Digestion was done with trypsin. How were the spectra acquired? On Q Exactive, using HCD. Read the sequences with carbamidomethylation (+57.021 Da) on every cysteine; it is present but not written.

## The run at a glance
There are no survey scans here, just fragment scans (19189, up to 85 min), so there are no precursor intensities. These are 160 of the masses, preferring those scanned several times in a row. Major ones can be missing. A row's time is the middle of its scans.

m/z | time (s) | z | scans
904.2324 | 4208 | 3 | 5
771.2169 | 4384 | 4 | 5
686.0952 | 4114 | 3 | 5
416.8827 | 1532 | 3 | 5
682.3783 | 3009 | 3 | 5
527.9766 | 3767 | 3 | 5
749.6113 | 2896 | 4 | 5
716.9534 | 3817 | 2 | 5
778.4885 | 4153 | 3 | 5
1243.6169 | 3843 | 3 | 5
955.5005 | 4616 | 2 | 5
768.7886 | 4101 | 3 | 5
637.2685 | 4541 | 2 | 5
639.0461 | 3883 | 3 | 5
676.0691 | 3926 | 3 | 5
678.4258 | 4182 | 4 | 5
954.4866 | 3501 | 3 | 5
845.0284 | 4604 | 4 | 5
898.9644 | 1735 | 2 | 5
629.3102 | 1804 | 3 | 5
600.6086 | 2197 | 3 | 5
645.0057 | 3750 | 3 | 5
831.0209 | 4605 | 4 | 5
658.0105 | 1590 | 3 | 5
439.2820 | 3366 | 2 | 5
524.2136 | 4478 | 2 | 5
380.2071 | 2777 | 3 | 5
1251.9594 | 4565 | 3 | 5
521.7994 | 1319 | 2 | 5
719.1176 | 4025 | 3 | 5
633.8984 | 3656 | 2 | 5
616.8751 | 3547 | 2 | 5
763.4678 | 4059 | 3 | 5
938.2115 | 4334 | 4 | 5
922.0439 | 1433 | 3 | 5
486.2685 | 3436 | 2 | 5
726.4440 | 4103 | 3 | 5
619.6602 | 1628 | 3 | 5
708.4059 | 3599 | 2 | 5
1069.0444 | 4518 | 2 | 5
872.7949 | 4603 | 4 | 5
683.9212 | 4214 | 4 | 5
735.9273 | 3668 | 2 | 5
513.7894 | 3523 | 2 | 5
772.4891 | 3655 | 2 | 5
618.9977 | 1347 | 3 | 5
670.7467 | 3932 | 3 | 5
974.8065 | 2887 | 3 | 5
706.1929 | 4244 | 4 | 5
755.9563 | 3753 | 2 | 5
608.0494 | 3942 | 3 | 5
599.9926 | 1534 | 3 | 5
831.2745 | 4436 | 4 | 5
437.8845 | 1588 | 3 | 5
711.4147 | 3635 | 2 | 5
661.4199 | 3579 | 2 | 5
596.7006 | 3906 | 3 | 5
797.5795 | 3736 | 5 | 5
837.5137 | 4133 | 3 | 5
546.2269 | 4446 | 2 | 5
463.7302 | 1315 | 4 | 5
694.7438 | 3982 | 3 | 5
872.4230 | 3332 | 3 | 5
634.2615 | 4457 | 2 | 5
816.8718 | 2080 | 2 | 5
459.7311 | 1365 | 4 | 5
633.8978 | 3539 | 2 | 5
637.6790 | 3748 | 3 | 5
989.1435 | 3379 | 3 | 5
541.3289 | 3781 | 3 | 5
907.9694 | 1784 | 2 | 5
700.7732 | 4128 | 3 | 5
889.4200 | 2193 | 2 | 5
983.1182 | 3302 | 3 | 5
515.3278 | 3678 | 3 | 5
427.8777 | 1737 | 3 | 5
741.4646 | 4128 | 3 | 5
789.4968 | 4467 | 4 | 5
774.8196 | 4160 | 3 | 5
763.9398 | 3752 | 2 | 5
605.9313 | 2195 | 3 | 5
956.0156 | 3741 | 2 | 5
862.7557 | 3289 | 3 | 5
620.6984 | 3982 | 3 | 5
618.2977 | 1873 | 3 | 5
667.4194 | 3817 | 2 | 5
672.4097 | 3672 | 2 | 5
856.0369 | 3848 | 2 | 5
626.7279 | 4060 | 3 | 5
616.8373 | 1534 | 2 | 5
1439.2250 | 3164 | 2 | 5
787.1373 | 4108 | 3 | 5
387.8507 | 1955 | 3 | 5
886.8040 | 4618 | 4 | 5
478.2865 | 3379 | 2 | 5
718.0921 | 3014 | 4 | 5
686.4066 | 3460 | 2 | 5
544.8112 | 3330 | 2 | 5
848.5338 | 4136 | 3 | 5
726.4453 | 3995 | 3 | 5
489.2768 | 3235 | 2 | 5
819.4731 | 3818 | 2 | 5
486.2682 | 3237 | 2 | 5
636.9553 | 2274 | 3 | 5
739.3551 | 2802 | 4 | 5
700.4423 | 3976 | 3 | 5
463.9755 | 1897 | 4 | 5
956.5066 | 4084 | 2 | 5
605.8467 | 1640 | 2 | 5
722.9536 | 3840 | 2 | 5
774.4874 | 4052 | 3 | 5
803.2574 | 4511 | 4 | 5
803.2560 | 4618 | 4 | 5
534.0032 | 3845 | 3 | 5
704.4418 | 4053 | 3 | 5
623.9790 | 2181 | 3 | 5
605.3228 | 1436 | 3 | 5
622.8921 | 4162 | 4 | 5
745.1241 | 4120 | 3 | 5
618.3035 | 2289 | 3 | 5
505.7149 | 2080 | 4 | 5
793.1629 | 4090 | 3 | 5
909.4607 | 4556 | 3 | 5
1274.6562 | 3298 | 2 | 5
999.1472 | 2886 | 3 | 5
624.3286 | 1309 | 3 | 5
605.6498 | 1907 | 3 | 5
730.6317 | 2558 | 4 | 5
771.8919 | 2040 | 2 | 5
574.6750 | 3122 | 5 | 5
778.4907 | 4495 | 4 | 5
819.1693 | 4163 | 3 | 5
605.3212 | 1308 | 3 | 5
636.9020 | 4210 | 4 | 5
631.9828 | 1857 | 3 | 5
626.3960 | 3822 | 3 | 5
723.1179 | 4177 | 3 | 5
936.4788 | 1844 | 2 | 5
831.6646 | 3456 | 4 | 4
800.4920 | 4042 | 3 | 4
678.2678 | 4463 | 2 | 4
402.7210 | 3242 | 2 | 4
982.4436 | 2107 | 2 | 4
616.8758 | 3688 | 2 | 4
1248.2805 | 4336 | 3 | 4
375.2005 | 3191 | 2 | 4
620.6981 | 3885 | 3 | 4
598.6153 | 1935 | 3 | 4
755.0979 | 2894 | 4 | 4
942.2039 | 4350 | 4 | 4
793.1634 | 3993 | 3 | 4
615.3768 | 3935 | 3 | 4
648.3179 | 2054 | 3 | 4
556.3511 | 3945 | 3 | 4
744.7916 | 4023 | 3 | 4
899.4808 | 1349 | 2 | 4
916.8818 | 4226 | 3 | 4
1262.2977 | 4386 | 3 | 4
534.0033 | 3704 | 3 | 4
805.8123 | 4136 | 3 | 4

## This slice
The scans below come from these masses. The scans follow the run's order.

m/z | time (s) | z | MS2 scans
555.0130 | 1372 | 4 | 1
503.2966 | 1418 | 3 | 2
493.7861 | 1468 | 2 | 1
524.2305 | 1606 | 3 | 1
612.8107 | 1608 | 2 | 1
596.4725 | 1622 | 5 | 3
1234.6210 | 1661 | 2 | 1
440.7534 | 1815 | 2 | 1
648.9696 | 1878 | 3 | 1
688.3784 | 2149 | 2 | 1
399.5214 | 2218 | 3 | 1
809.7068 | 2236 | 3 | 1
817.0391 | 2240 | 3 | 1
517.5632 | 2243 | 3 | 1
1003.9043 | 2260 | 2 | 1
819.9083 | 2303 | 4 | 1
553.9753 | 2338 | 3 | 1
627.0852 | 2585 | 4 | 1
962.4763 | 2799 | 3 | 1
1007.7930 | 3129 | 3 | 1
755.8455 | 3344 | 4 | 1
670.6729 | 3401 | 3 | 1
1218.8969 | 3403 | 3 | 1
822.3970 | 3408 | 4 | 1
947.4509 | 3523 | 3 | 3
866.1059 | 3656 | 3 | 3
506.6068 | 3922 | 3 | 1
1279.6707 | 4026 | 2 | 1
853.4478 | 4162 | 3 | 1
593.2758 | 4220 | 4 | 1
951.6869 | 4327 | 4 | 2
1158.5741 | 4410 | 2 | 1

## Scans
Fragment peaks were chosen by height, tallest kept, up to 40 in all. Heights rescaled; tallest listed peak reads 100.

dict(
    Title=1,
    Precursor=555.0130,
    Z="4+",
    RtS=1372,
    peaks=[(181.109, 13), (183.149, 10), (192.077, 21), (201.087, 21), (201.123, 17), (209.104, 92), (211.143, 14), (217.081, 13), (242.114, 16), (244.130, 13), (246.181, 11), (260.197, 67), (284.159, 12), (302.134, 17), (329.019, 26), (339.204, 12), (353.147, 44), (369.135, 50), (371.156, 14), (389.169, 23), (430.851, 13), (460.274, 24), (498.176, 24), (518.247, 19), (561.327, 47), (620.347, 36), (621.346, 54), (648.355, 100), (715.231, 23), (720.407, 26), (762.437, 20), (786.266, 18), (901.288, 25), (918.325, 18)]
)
Peak assignments: 648.355 y6, 209.104 b2, 260.197 y2, 369.135 b3, 561.327 y5, 901.288 b8, 460.274 y4, 498.176 b4, 389.169 int STAE, 715.231 b6, 201.087 int AE, 786.266 b7, 201.123 int LS, 302.134 int TAE, 244.130 int DK, 181.109 a2
Likeliest peptide: AHCECGADKINAELSTAEIK - very strong

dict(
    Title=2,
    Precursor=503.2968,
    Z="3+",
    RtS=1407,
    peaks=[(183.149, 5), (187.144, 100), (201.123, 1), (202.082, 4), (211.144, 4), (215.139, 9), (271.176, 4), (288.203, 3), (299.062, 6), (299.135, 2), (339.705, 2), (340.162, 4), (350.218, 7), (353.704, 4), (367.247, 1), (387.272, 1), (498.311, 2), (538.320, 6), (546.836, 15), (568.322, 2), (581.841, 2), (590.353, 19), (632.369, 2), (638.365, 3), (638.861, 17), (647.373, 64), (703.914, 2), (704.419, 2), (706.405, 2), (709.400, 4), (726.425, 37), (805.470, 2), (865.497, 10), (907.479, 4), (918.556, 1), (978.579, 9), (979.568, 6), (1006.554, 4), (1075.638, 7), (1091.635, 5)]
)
Peak assignments: 187.144 a2, 647.373 y11²⁺, 726.425 y6, 590.353 y10²⁺, 638.861 y11-NH3²⁺, 546.836 y9²⁺, 865.497 y7-NH3, 978.579 y8-NH3, 215.139 b2, 1075.638 y9-NH3, 538.320 y9-NH3²⁺, 183.149 int PL-CO, 340.162 int PNQ, 271.176 y2-NH3, 709.400 y6-NH3, 211.144 int PL, 202.082 int NS, 288.203 y2, 638.365 y11-H2O²⁺, 581.841 y10-NH3²⁺, 498.311 y8²⁺, 706.405 int PLRPNQ, 704.419 y12²⁺ isotope, 703.914 y12²⁺, 299.135 int NSP, 387.272 y3, 367.247 int PLR
Likeliest peptide: TINSPLRPNQVIR - very strong

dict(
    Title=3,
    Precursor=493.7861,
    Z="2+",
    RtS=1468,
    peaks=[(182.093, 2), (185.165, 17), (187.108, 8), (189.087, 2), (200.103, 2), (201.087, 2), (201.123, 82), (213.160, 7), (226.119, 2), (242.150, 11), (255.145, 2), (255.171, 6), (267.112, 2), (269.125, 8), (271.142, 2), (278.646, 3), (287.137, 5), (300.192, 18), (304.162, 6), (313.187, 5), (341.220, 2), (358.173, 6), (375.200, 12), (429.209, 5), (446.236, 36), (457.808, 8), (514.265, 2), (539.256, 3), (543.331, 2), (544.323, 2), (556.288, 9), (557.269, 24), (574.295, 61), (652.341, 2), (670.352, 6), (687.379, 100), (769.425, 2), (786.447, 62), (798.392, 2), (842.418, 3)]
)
Peak assignments: 687.379 y6, 201.123 b2, 786.447 y7, 574.295 y5, 446.236 y4, 557.269 y5-NH3, 300.192 b3, 185.165 int LV-CO, 375.200 y3, 242.150 int LQ, 556.288 y5-H2O, 213.160 int LV, 304.162 y2, 358.173 y3-NH3, 670.352 y6-NH3, 287.137 y2-NH3, 313.187 int LQA, 429.209 y4-NH3, 278.646 y5-H2O²⁺, 341.220 int VLQ, 201.087 int AE, 200.103 int QA, 769.425 y7-NH3, 271.142 int QAA
Likeliest peptide: SLVLQAAER - very strong

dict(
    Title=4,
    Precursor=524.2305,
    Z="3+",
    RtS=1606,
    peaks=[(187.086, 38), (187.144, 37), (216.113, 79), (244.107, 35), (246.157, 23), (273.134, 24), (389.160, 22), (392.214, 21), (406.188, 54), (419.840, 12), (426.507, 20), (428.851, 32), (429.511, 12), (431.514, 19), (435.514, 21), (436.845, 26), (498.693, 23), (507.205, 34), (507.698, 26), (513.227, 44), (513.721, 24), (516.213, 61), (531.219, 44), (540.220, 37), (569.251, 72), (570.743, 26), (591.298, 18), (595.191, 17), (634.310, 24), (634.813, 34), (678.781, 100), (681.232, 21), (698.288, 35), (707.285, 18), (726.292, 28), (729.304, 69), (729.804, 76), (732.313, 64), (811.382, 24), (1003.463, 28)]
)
Peak assignments: 678.781 y11²⁺, 729.804 y12²⁺ isotope, 569.251 y4, 729.304 y12²⁺, 732.313 y5, 406.188 y3, 187.144 a2, 726.292 b7, 1003.463 y8, 570.743 y9²⁺, 246.157 y2, 389.160 y3-NH3
Likeliest peptide: LTSEDSAIYYCAR with a sodium ion in place of a proton (+21.982 Da) (unlocalised) - weak; or LTSEDSALYYCAR and a sodium ion in place of a proton (+21.982 Da), position not fixed by the fragments - weak
Mass alone cannot separate the I and L versions.

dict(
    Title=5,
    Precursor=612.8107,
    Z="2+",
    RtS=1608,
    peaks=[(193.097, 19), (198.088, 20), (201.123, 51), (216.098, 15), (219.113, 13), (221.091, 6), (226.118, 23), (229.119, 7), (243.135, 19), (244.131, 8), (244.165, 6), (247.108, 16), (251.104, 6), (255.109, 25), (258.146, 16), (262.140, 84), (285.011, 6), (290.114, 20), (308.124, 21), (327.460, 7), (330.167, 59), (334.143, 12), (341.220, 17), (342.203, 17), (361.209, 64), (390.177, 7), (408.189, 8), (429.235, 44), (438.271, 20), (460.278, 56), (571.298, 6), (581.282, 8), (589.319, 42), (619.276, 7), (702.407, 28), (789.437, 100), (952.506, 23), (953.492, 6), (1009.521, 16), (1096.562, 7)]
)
Peak assignments: 789.437 y7, 262.140 y2, 361.209 y3, 330.167 int SLE, 460.278 y4, 201.123 int SL, 429.235 int SLEV, 589.319 y5, 702.407 y6, 255.109 b4-H2O, 952.506 y8, 308.124 int SGY, 290.114 int SGY-H2O, 198.088 b3-H2O, 193.097 int GY-CO, 243.135 int LE, 342.203 int LEV, 1009.521 y9, 216.098 b3, 244.131 y2-H2O, 229.119 int EV, 1096.562 y10, 221.091 int GY, 251.104 int YS
Likeliest peptide: GASGYSLEVVDK - very strong

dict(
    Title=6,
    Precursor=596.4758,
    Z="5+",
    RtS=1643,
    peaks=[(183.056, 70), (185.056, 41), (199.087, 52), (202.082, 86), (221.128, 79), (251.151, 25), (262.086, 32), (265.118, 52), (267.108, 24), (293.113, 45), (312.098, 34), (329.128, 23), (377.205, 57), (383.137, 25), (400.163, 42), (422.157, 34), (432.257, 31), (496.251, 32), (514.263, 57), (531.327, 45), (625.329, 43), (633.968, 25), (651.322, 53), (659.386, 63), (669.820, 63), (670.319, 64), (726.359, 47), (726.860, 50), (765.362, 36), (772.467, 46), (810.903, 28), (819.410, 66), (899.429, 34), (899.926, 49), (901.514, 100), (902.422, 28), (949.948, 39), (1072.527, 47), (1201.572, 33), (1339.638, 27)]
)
Peak assignments: 1339.638 y27²⁺
Likeliest peptide: GNERPSGSGLNGGSGFSYGVSSNSLSYLPM - weak

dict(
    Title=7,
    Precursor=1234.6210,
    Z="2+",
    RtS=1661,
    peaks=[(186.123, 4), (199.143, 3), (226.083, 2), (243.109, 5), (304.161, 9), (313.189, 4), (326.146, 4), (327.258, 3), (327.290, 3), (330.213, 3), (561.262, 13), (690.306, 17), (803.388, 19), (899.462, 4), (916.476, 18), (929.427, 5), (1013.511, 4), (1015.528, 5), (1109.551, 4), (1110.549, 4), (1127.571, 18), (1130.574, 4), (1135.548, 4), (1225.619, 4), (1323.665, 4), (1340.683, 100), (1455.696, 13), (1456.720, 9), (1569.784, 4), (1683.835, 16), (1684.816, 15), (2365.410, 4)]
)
Peak assignments: 1340.683 y11, 803.388 y6, 1127.571 b11, 916.476 y7, 690.306 y5, 1683.835 y14, 561.262 y4, 1455.696 y12, 304.161 y2, 243.109 int NQ, 1015.528 y8, 899.462 b9, 1323.665 y11-NH3, 326.146 int PNN, 186.123 int GK, 1110.549 b11-NH3, 313.189 b3, 1225.619 precursor-NH3²⁺, 1109.551 b11-H2O, 199.143 b2
Likeliest peptide: VVNQGTGKDLDPNNVIIEQEER with an M+1 precursor - very weak; or VVNQGTGKDLDPNN[+0.9840]VIIEQEER - very weak
The 1 Da shift has two readings: isotope or deamidation.

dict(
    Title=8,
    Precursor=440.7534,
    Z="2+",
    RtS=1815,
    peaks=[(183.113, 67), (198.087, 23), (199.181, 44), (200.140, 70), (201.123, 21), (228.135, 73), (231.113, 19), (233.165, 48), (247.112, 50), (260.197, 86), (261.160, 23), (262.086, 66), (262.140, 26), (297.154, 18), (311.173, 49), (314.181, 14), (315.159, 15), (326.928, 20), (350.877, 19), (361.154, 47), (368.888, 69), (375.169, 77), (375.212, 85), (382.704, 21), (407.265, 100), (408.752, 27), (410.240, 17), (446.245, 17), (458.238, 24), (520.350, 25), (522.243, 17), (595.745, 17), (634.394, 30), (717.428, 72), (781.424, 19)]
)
Peak assignments: 407.265 y3, 260.197 y2, 375.169 int M[+15.9949]NI, 717.428 y6-CH4SO, 183.113 b2-CH4SO, 247.112 b2, 361.154 b3, 634.394 y5, 408.752 precursor-CH4SO²⁺, 520.350 y4, 382.704 y6-NH3²⁺, 781.424 y6, 297.154 b3-CH4SO, 410.240 b4-CH4SO, 522.243 int M[+15.9949]NIF
Likeliest peptide: VM[+15.9949]NIFLK - very strong

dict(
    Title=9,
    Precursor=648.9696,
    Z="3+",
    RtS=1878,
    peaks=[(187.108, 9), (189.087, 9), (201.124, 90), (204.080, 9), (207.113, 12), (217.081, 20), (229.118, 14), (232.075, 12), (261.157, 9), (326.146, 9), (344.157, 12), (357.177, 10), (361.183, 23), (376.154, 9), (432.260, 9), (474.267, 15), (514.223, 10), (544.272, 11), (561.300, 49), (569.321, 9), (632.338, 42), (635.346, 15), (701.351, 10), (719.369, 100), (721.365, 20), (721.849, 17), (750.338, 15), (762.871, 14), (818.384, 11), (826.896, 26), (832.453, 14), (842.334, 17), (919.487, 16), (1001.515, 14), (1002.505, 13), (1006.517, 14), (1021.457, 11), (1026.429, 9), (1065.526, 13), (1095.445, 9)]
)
Peak assignments: nothing assigned
Likeliest peptide: not identified

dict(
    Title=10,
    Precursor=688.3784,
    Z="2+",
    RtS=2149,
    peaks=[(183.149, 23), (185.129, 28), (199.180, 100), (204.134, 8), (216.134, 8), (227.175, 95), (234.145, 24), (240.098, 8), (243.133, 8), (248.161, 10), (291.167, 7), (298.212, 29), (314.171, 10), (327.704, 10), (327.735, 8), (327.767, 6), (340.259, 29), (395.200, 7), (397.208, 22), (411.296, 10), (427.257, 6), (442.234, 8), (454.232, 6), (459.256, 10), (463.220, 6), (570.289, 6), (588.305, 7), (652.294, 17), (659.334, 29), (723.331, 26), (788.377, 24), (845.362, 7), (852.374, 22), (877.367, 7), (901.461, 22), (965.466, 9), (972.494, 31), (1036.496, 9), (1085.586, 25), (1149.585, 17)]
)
Peak assignments: 199.180 a2, 227.175 b2, 972.494 y9-CH4SO, 340.259 b3, 298.212 int ILA, 659.334 y6-CH4SO, 185.129 int LA, 723.331 y6, 1085.586 y10-CH4SO, 788.377 y7-CH4SO, 852.374 y7, 901.461 y8-CH4SO, 1149.585 y10, 652.294 y5, 459.256 y4-CH4SO, 248.161 y2, 314.171 int ALE, 411.296 b4, 1036.496 y9, 965.466 y8, 243.133 int LE, 395.200 y3, 427.257 int LALE
Likeliest peptide: IILALEAEQM[+15.9949]TK - very strong

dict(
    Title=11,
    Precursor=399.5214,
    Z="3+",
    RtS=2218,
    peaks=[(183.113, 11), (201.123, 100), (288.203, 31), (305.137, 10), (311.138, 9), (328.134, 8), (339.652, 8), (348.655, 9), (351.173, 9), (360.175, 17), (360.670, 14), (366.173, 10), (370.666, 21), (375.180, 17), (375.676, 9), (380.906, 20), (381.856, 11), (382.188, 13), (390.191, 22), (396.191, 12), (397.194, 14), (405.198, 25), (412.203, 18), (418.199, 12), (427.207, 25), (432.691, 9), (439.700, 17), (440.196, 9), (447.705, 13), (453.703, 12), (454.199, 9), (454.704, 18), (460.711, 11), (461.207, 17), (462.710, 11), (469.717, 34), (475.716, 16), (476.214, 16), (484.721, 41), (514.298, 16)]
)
Peak assignments: 201.123 a2, 484.721 y8²⁺, 288.203 y2, 427.207 y7²⁺, 370.666 y6²⁺, 476.214 y8-NH3²⁺, 475.716 y8-H2O²⁺, 418.199 y7-H2O²⁺, 311.138 y5-H2O²⁺
Likeliest peptide: DLDITSPELR with a calcium ion in place of two protons (+37.947 Da); the site is not settled - very weak

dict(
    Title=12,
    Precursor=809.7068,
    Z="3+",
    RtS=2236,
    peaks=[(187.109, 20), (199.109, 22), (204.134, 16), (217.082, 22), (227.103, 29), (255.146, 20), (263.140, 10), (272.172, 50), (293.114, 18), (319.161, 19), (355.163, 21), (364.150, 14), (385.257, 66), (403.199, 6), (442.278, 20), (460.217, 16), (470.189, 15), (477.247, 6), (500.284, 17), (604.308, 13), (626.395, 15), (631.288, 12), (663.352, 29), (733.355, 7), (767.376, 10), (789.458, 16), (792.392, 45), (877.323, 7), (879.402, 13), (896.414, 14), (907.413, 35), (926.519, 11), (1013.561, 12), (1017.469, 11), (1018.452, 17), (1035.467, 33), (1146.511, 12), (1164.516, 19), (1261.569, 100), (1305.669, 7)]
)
Peak assignments: 1261.569 y10, 385.257 y3, 272.172 y2, 792.392 y6, 907.413 y7, 1035.467 y8, 227.103 int PE, 663.352 y5, 199.109 int PE-CO, 355.163 int QPE, 255.146 y2-NH3, 1164.516 y9, 293.114 int YE, 500.284 y4, 1018.452 y8-NH3, 470.189 int PEQD, 364.150 int YEA, 896.414 b8, 604.308 b6, 1146.511 y9-H2O, 631.288 y10²⁺, 1017.469 y8-H2O, 263.140 int YV, 767.376 b7
Likeliest peptide: VGQGYVYEAAQPEQDEYDIPR - very strong
Likely co-fragmented peptide: QWYESHYALPLGR (2+, m/z 810.40): 442.278 y4, 626.395 y6, 789.458 y7, 926.519 y8

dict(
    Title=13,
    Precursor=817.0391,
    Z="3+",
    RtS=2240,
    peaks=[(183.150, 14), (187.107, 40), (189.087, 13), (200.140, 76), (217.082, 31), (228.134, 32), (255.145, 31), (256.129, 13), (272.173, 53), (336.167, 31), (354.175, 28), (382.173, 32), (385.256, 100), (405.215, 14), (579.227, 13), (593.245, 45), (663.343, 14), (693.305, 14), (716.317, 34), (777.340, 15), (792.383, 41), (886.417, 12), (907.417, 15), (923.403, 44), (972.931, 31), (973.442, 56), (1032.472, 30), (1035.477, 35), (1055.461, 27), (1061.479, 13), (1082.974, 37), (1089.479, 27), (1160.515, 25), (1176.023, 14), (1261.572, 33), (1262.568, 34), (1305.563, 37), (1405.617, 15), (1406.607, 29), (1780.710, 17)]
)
Relative to scan 12, the neutral mass is about 22.00 Da heavier. Shared peaks include that scan's y2, y3, y5, y6, y7, y8 and y10.
Peak assignments: 385.256 y3, 272.173 y2, 923.403 y15²⁺, 792.383 y6, 1082.974 y18²⁺, 1035.477 y8, 1262.568 y10 isotope, 1261.572 y10, 255.145 y2-NH3, 972.931 y16²⁺, 907.417 y7, 663.343 y5
Likeliest peptide: VGQGYVYEAAQPEQDEYDIPR with a sodium ion in place of a proton (+21.982 Da) (unlocalised) - strong

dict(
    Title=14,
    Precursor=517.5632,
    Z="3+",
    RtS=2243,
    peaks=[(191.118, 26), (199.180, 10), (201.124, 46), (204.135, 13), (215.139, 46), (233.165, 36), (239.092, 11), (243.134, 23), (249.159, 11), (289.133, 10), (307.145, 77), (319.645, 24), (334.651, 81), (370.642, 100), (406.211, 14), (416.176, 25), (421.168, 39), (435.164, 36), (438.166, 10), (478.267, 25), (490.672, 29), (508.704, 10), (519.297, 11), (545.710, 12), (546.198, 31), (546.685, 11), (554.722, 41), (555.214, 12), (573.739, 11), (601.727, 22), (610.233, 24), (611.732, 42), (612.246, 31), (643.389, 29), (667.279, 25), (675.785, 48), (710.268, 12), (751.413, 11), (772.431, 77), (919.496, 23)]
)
Peak assignments: 307.145 y2, 675.785 y11²⁺, 201.124 b2, 554.722 y9²⁺, 610.233 y10-H2O²⁺, 406.211 y3, 545.710 y9-H2O²⁺, 519.297 y4, 289.133 y2-H2O
Likeliest peptide: SILEGSDEYLVCK, carrying a calcium ion in place of two protons (+37.947 Da) at an undetermined site - weak

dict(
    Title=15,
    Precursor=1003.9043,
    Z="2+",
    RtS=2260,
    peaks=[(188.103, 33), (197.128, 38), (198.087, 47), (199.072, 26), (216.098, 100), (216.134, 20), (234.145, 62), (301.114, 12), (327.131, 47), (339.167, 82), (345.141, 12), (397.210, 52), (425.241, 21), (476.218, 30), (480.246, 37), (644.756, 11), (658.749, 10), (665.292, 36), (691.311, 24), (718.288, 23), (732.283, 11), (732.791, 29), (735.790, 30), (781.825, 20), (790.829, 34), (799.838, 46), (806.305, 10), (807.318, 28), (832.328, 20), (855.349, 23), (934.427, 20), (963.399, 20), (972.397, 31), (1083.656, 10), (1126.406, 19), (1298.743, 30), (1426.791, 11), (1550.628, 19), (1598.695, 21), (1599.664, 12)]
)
Peak assignments: 216.098 b2, 234.145 y2, 397.210 y3, 198.087 b2-H2O, 327.131 b3-H2O, 480.246 y4-CH4SO, 188.103 a2, 807.318 b7, 199.072 b2-NH3, 691.311 y5, 216.134 y2-H2O, 934.427 y8-CH4SO, 345.141 b3
Likeliest peptide: NTEPVLDSDGSYFM[+15.9949]YSK with a calcium ion in place of two protons (+37.947 Da); the site is not settled - weak

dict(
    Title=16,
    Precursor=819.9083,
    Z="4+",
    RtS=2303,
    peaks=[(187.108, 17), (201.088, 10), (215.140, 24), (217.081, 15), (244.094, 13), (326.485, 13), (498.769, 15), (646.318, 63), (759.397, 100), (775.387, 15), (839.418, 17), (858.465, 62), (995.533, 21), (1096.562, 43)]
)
Peak assignments: 759.397 y6, 646.318 y5, 858.465 y7, 1096.562 y9, 215.140 int LT, 995.533 y8, 217.081 int ES, 244.094 int DQ, 201.088 int AE
Likeliest peptide: KVEIAESGDSSFIKGDQM[+15.9949]ELTHVLVENER - weak

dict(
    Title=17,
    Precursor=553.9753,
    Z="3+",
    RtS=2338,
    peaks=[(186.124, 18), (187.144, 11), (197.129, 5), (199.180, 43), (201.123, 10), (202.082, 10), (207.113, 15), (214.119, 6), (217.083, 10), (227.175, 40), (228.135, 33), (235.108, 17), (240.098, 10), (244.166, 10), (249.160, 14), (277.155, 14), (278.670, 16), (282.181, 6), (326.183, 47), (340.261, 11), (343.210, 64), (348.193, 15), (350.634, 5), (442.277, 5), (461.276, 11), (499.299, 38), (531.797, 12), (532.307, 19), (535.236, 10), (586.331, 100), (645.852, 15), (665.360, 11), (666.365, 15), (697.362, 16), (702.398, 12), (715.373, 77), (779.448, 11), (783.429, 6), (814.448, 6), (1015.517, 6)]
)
Peak assignments: 586.331 y6, 715.373 y7, 343.210 y3, 326.183 y3-NH3, 199.180 a2, 227.175 b2, 499.299 y5, 186.124 int NV-CO, 235.108 int YA, 697.362 y7-H2O, 348.193 int IYA, 207.113 int YA-CO, 249.160 int IY-CO, 277.155 int IY, 340.261 b3, 461.276 int LIYA, 217.083 int ES, 202.082 int SN, 214.119 int NV, 814.448 y8, 1015.517 y10, 442.277 y4, 197.129 int VP
Likeliest peptide: LLIYAASNVESGVPAR - very strong

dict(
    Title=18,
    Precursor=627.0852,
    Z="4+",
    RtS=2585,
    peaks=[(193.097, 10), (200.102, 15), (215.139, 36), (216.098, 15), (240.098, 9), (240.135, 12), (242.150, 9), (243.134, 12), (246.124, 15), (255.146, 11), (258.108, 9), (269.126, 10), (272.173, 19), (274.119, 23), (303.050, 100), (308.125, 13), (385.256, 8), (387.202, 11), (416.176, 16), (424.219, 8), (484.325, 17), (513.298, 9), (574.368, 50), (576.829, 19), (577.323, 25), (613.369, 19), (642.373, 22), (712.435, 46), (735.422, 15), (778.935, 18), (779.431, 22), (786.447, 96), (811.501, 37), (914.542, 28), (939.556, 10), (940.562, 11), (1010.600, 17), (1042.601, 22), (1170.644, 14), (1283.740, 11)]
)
Peak assignments: 786.447 y7, 574.368 y5, 215.139 int TI, 914.542 y8, 577.323 y10-NH3²⁺, 274.119 int SW, 642.373 y11²⁺, 1042.601 y9, 779.431 y13²⁺ isotope, 576.829 y10-H2O²⁺, 778.935 y13²⁺, 416.176 b4, 735.422 y12²⁺, 246.124 int SW-CO, 216.098 int SQ, 1170.644 y10, 308.125 int SGY, 243.134 int EI, 387.202 int LSW, 1283.740 y11, 269.126 b3-H2O, 240.098 int QE-H2O, 258.108 int QE, 242.150 int LQ, 513.298 y9-NH3²⁺
Likeliest peptide: ASQEISGYLSWLQQKPDGTIKR - strong

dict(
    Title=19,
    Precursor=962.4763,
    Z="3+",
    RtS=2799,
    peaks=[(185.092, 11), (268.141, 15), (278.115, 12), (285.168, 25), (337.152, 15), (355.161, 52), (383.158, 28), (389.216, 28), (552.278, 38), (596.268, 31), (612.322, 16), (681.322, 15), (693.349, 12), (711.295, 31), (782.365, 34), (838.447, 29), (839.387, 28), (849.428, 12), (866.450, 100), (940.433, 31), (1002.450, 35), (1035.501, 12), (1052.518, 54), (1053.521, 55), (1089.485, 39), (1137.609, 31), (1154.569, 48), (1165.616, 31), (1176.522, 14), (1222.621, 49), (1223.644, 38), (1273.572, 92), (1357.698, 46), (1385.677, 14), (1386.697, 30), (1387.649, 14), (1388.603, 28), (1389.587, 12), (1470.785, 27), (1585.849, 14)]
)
Peak assignments: 866.450 b8, 1053.521 b9 isotope, 1052.518 b9, 1222.621 b11, 1357.698 a12, 552.278 y4, 1165.616 b10, 389.216 y3, 285.168 b2, 268.141 b2-NH3, 1387.649 y12, 1385.677 b12, 849.428 b8-NH3, 1035.501 b9-NH3, 693.349 b12²⁺
Likeliest peptide: QRPGQGLEWIGYIN[+0.9840]PSSGYTKYNQK - strong

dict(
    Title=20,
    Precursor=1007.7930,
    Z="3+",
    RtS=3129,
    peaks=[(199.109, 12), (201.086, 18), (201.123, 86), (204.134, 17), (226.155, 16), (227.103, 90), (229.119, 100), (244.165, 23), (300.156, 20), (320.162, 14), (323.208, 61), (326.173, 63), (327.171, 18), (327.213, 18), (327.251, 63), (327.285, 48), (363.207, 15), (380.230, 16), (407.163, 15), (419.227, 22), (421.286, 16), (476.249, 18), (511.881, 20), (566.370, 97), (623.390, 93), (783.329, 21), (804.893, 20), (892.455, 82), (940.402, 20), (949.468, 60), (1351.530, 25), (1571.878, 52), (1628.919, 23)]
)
Peak assignments: 229.119 b2, 201.123 a2, 892.455 y9, 419.227 y5, 300.156 b3
Likeliest peptide: VEAEDLGIYYCWQN[+0.9840]THFPQTFGGGTK with an M+2 precursor - weak; or VEAEDLGIYYCWQ[+0.9840]NTHFPQTFGGGTK with an M+2 precursor - very weak; or VEAEDLGIYYCWQNTHFPQTFGGGTK with an M+3 precursor - very weak
The 1 Da shift has two readings: isotope or deamidation.

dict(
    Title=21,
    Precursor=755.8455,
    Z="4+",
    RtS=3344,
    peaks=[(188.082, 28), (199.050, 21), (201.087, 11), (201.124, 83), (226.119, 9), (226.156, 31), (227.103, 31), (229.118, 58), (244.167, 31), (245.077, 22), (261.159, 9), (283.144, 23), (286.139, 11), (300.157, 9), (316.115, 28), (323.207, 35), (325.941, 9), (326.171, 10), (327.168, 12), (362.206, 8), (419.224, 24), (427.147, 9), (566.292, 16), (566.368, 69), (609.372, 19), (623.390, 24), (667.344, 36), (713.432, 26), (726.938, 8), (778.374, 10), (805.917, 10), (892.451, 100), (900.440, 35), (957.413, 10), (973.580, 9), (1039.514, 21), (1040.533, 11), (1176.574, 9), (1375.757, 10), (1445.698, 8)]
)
Peak assignments: 892.451 y9, 201.124 a2, 229.118 b2, 667.344 y7, 316.115 int AED, 419.224 y5, 1039.514 y10, 566.292 y6, 327.168 int PQT, 286.139 int DLG, 778.374 y8-NH3, 1176.574 y11, 300.157 b3, 362.206 y4
Likeliest peptide: VEAEDLGIYYCWQN[+0.9840]THFPQTFGGGTK with an M+1 precursor - weak; or VEAEDLGIYYCWQ[+0.9840]NTHFPQTFGGGTK with an M+1 precursor - very weak; or VEAEDLGIYYCWQNTHFPQTFGGGTK with an M+2 precursor - very weak
The 1 Da shift has two readings: isotope or deamidation.

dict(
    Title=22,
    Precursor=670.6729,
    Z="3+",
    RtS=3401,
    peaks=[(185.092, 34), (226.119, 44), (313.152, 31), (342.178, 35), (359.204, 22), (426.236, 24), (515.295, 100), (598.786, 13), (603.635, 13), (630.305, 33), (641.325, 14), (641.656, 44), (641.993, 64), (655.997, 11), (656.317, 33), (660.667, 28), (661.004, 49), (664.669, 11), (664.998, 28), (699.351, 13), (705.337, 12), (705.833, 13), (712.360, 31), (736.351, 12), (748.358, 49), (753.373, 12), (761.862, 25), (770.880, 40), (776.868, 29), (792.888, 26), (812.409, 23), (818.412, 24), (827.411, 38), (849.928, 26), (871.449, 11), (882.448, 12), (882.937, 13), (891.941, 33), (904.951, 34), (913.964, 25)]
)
Peak assignments: 515.295 y5, 342.178 y3-NH3, 904.951 y17-NH3²⁺, 185.092 b2, 313.152 b3, 664.998 precursor-NH3³⁺, 792.888 y15²⁺, 426.236 b4, 359.204 y3, 736.351 y14²⁺, 664.669 precursor-H2O³⁺
Likeliest peptide: SPQLLVYAATNLADGVPSR + a potassium ion in place of a proton (+37.956 Da) (site open) - weak

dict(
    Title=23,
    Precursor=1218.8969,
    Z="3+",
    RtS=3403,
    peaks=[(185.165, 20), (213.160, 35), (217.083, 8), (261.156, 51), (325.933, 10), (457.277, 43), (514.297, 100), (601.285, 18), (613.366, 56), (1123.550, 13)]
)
Peak assignments: 514.297 y5, 613.366 y6, 261.156 y2, 457.277 b4, 213.160 b2, 185.165 a2, 601.285 int PSTSEV, 1123.550 b10, 217.083 int SE
Likeliest peptide: VIFPSTSEVYGM[+15.9949]CQDQYFDEDTSNLVVGPVNK - weak

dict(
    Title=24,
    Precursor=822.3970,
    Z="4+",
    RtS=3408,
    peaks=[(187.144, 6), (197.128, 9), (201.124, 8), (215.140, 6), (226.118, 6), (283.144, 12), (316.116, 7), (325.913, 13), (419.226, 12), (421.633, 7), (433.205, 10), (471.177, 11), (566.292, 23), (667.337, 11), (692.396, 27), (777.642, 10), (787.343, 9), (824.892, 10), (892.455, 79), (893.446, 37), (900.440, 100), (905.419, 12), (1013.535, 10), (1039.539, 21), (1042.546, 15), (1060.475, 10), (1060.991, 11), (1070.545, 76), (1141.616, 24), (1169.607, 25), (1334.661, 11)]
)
Peak assignments: 900.440 b8, 1070.545 b10, 1169.607 b11, 1141.616 a11, 566.292 y6, 1042.546 a10, 419.226 y5, 667.337 y7, 1013.535 b9, 201.124 b2, 316.116 int AED
Likeliest peptide: ISRVEAEDLGVYYCFQGSHFPYTFGGGTK with an M+1 precursor - strong

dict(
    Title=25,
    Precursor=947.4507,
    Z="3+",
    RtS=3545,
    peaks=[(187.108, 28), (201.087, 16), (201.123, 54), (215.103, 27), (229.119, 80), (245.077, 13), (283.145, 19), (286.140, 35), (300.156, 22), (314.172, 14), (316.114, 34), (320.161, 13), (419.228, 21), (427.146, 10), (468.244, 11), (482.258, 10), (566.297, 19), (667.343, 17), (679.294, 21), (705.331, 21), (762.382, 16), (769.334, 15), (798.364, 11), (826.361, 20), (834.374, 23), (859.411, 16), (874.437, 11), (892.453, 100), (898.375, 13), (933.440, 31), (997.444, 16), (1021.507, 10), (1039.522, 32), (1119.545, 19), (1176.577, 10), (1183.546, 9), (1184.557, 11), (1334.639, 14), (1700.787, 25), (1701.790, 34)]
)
Peak assignments: 316.114 b3, 419.228 y5, 566.297 y6, 667.343 y7, 201.087 b2
Likeliest peptide: AEDLAVYYCQQYYSYPRTFGGGTK with an M+3 precursor - weak

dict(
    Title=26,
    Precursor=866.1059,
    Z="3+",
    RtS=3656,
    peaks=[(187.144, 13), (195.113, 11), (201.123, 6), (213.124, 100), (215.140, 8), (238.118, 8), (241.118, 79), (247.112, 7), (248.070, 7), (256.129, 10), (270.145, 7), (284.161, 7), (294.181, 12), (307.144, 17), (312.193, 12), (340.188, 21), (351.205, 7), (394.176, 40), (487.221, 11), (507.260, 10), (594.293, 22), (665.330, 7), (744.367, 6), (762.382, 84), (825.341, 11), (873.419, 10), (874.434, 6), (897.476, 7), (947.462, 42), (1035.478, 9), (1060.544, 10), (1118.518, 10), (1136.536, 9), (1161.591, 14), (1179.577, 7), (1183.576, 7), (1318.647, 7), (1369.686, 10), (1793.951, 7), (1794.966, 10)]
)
Peak assignments: 762.382 y7, 947.462 y9, 394.176 y3, 594.293 y5, 307.144 y2, 1161.591 y11, 187.144 int LT-CO, 312.193 int PLT, 294.181 int PLT-H2O, 825.341 b7, 507.260 y4, 256.129 int PAS, 873.419 y8-NH3, 1060.544 y10, 1118.518 b10-H2O, 1035.478 b9, 215.140 int LT, 238.118 int PAS-H2O, 665.330 y6, 248.070 int SC, 201.123 int LS, 744.367 y7-H2O
Likeliest peptide: DIELTQSPLTLSVTIGQPASISCK, carrying a potassium ion in place of a proton (+37.956 Da) at an undetermined site - strong

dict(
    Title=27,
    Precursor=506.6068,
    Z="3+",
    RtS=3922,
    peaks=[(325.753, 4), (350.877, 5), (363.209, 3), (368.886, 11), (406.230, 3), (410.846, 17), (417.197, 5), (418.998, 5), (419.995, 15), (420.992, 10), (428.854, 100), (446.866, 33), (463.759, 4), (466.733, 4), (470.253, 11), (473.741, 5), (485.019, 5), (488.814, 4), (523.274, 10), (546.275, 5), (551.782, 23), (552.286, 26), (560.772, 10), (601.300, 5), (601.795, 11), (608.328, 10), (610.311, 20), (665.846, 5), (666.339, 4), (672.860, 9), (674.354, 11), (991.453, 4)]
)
Peak assignments: 470.253 b5, 523.274 y9²⁺, 608.328 y11²⁺, 466.733 y8²⁺
Likeliest peptide: GEIAVLDIQDEKGK with an M+3 precursor - very weak; or TGAGKSATGNSILGQR - very weak
The evidence is split between these peptides.

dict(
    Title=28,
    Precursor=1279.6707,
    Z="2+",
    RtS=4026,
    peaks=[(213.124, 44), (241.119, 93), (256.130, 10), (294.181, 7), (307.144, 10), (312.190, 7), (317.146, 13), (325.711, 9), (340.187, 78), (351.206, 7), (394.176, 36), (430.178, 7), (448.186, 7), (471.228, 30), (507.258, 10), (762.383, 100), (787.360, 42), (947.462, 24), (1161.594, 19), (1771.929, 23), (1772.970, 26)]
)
Compared with scan 26, the neutral mass is about 37.97 Da lighter. The peaks in common include that scan's y2, y3, y4, y7, y9 and y11.
Peak assignments: 762.383 y7, 394.176 y3, 947.462 y9, 1161.594 y11, 317.146 int TQS, 256.130 int PAS, 307.144 y2, 507.258 y4, 312.190 int PLT, 294.181 int PLT-H2O, 448.186 int SISC
Likeliest peptide: DIELTQSPLTLSVTIGQPASISCK - strong

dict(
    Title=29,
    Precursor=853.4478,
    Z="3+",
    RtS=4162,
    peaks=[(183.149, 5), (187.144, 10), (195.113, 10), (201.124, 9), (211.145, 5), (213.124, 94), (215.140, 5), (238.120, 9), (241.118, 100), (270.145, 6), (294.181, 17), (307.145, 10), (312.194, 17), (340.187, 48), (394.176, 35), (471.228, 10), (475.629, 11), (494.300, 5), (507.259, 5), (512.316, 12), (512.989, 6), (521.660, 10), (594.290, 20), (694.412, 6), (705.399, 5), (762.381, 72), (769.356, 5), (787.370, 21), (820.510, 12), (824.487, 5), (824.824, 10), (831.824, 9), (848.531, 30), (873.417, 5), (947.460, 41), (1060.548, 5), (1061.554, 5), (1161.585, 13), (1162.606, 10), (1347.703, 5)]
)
The same neutral mass as scan 28, in a different charge state, but 2 min later. The peaks in common include that scan's y2, y3, y4, y7, y9 and y11.
Peak assignments: 762.381 y7, 947.460 y9, 394.176 y3, 787.370 b7, 594.290 y5, 294.181 int PLT-H2O, 312.194 int PLT, 1161.585 y11, 307.145 y2, 201.124 a2, 1061.554 y10 isotope, 1060.548 y10, 873.417 y8-NH3, 1347.703 y13, 507.259 y4
Likeliest peptide: DIELTQSPLTLSVTIGQPASISCK - strong

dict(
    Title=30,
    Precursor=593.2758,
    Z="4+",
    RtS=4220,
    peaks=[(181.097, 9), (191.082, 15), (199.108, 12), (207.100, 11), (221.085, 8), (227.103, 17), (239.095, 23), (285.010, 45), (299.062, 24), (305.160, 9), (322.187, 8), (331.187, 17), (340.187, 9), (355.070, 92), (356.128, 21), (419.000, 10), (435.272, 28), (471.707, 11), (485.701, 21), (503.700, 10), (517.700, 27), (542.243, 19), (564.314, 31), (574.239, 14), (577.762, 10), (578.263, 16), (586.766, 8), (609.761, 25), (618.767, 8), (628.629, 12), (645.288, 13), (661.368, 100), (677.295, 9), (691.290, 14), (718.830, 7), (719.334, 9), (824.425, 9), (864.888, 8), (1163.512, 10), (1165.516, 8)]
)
Peak assignments: 661.368 y5, 564.314 y4, 435.272 y3, 356.128 b3-H2O, 331.187 y5²⁺, 227.103 b2, 199.108 a2, 340.187 int PEL, 824.425 y6, 305.160 y2-NH3, 322.187 y2
Likeliest peptide: EPM[+15.9949]IGVNQELAYFYPELFR, carrying a potassium ion in place of a proton (+37.956 Da) at an undetermined site - weak

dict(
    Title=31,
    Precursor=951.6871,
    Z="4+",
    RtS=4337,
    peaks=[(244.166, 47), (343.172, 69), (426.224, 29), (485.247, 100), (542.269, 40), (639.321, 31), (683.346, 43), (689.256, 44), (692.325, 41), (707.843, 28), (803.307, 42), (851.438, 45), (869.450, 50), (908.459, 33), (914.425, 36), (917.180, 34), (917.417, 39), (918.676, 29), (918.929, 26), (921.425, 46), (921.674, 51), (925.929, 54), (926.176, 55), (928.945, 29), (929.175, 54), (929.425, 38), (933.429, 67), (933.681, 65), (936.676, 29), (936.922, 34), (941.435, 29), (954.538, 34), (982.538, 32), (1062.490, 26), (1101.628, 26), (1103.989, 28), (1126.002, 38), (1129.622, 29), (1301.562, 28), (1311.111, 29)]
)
Peak assignments: nothing assigned
Likeliest peptide: none found

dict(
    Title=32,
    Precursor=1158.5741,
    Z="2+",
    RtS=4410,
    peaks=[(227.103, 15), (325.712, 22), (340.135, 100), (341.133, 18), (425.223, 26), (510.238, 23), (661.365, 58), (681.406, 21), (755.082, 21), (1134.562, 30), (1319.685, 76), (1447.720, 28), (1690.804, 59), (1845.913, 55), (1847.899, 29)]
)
Peak assignments: 340.135 b3-H2O, 661.365 y5, 1845.913 y15, 1134.562 y8, 1447.720 y11, 510.238 b5-H2O, 227.103 b2
Likeliest peptide: EPMIGVNQELAYFYPELFR - strong

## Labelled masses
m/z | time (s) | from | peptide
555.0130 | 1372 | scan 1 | AHCECGADKINAELSTAEIK
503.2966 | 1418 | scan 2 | TINSPLRPNQVIR
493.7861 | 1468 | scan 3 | SLVLQAAER
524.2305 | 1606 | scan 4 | LTSEDSAIYYCAR with a sodium ion in place of a proton (+21.982 Da); the site is not settled (I or L uncertain)
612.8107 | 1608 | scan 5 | GASGYSLEVVDK
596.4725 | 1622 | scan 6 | GNERPSGSGLNGGSGFSYGVSSNSLSYLPM (uncertain)
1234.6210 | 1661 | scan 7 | VVNQGTGKDLDPNNVIIEQEER with an M+1 precursor (only a guess)
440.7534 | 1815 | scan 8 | VM[+15.9949]NIFLK
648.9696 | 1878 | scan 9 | no label
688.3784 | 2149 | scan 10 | IILALEAEQM[+15.9949]TK
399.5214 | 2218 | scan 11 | DLDITSPELR and a calcium ion in place of two protons (+37.947 Da), position not fixed by the fragments (only a guess)
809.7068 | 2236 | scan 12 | VGQGYVYEAAQPEQDEYDIPR
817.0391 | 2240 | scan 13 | VGQGYVYEAAQPEQDEYDIPR, carrying a sodium ion in place of a proton (+21.982 Da) at an undetermined site
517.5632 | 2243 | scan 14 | SILEGSDEYLVCK with a calcium ion in place of two protons (+37.947 Da); the site is not settled (only a guess)
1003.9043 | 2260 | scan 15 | NTEPVLDSDGSYFM[+15.9949]YSK + a calcium ion in place of two protons (+37.947 Da) (site open) (only a guess)
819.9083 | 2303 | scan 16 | KVEIAESGDSSFIKGDQM[+15.9949]ELTHVLVENER (uncertain)
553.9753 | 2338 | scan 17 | LLIYAASNVESGVPAR
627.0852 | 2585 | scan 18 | ASQEISGYLSWLQQKPDGTIKR
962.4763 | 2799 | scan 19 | QRPGQGLEWIGYIN[+0.9840]PSSGYTKYNQK
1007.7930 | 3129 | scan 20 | VEAEDLGIYYCWQN[+0.9840]THFPQTFGGGTK with an M+2 precursor (only a guess)
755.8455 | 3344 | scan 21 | VEAEDLGIYYCWQN[+0.9840]THFPQTFGGGTK with an M+1 precursor (uncertain)
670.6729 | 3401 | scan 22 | SPQLLVYAATNLADGVPSR with a potassium ion in place of a proton (+37.956 Da) (unlocalised) (only a guess)
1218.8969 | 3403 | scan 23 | VIFPSTSEVYGM[+15.9949]CQDQYFDEDTSNLVVGPVNK (uncertain)
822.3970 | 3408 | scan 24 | ISRVEAEDLGVYYCFQGSHFPYTFGGGTK with an M+1 precursor
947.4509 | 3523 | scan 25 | AEDLAVYYCQQYYSYPRTFGGGTK with an M+3 precursor (uncertain)
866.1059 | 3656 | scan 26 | DIELTQSPLTLSVTIGQPASISCK with a potassium ion in place of a proton (+37.956 Da); the site is not settled
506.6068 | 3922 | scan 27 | GEIAVLDIQDEKGK with an M+3 precursor (only a guess)
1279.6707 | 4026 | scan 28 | DIELTQSPLTLSVTIGQPASISCK
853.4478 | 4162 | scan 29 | DIELTQSPLTLSVTIGQPASISCK
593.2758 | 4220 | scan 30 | EPM[+15.9949]IGVNQELAYFYPELFR + a potassium ion in place of a proton (+37.956 Da) (site open) (only a guess)
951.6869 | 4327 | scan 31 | no label
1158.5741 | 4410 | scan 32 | EPMIGVNQELAYFYPELFR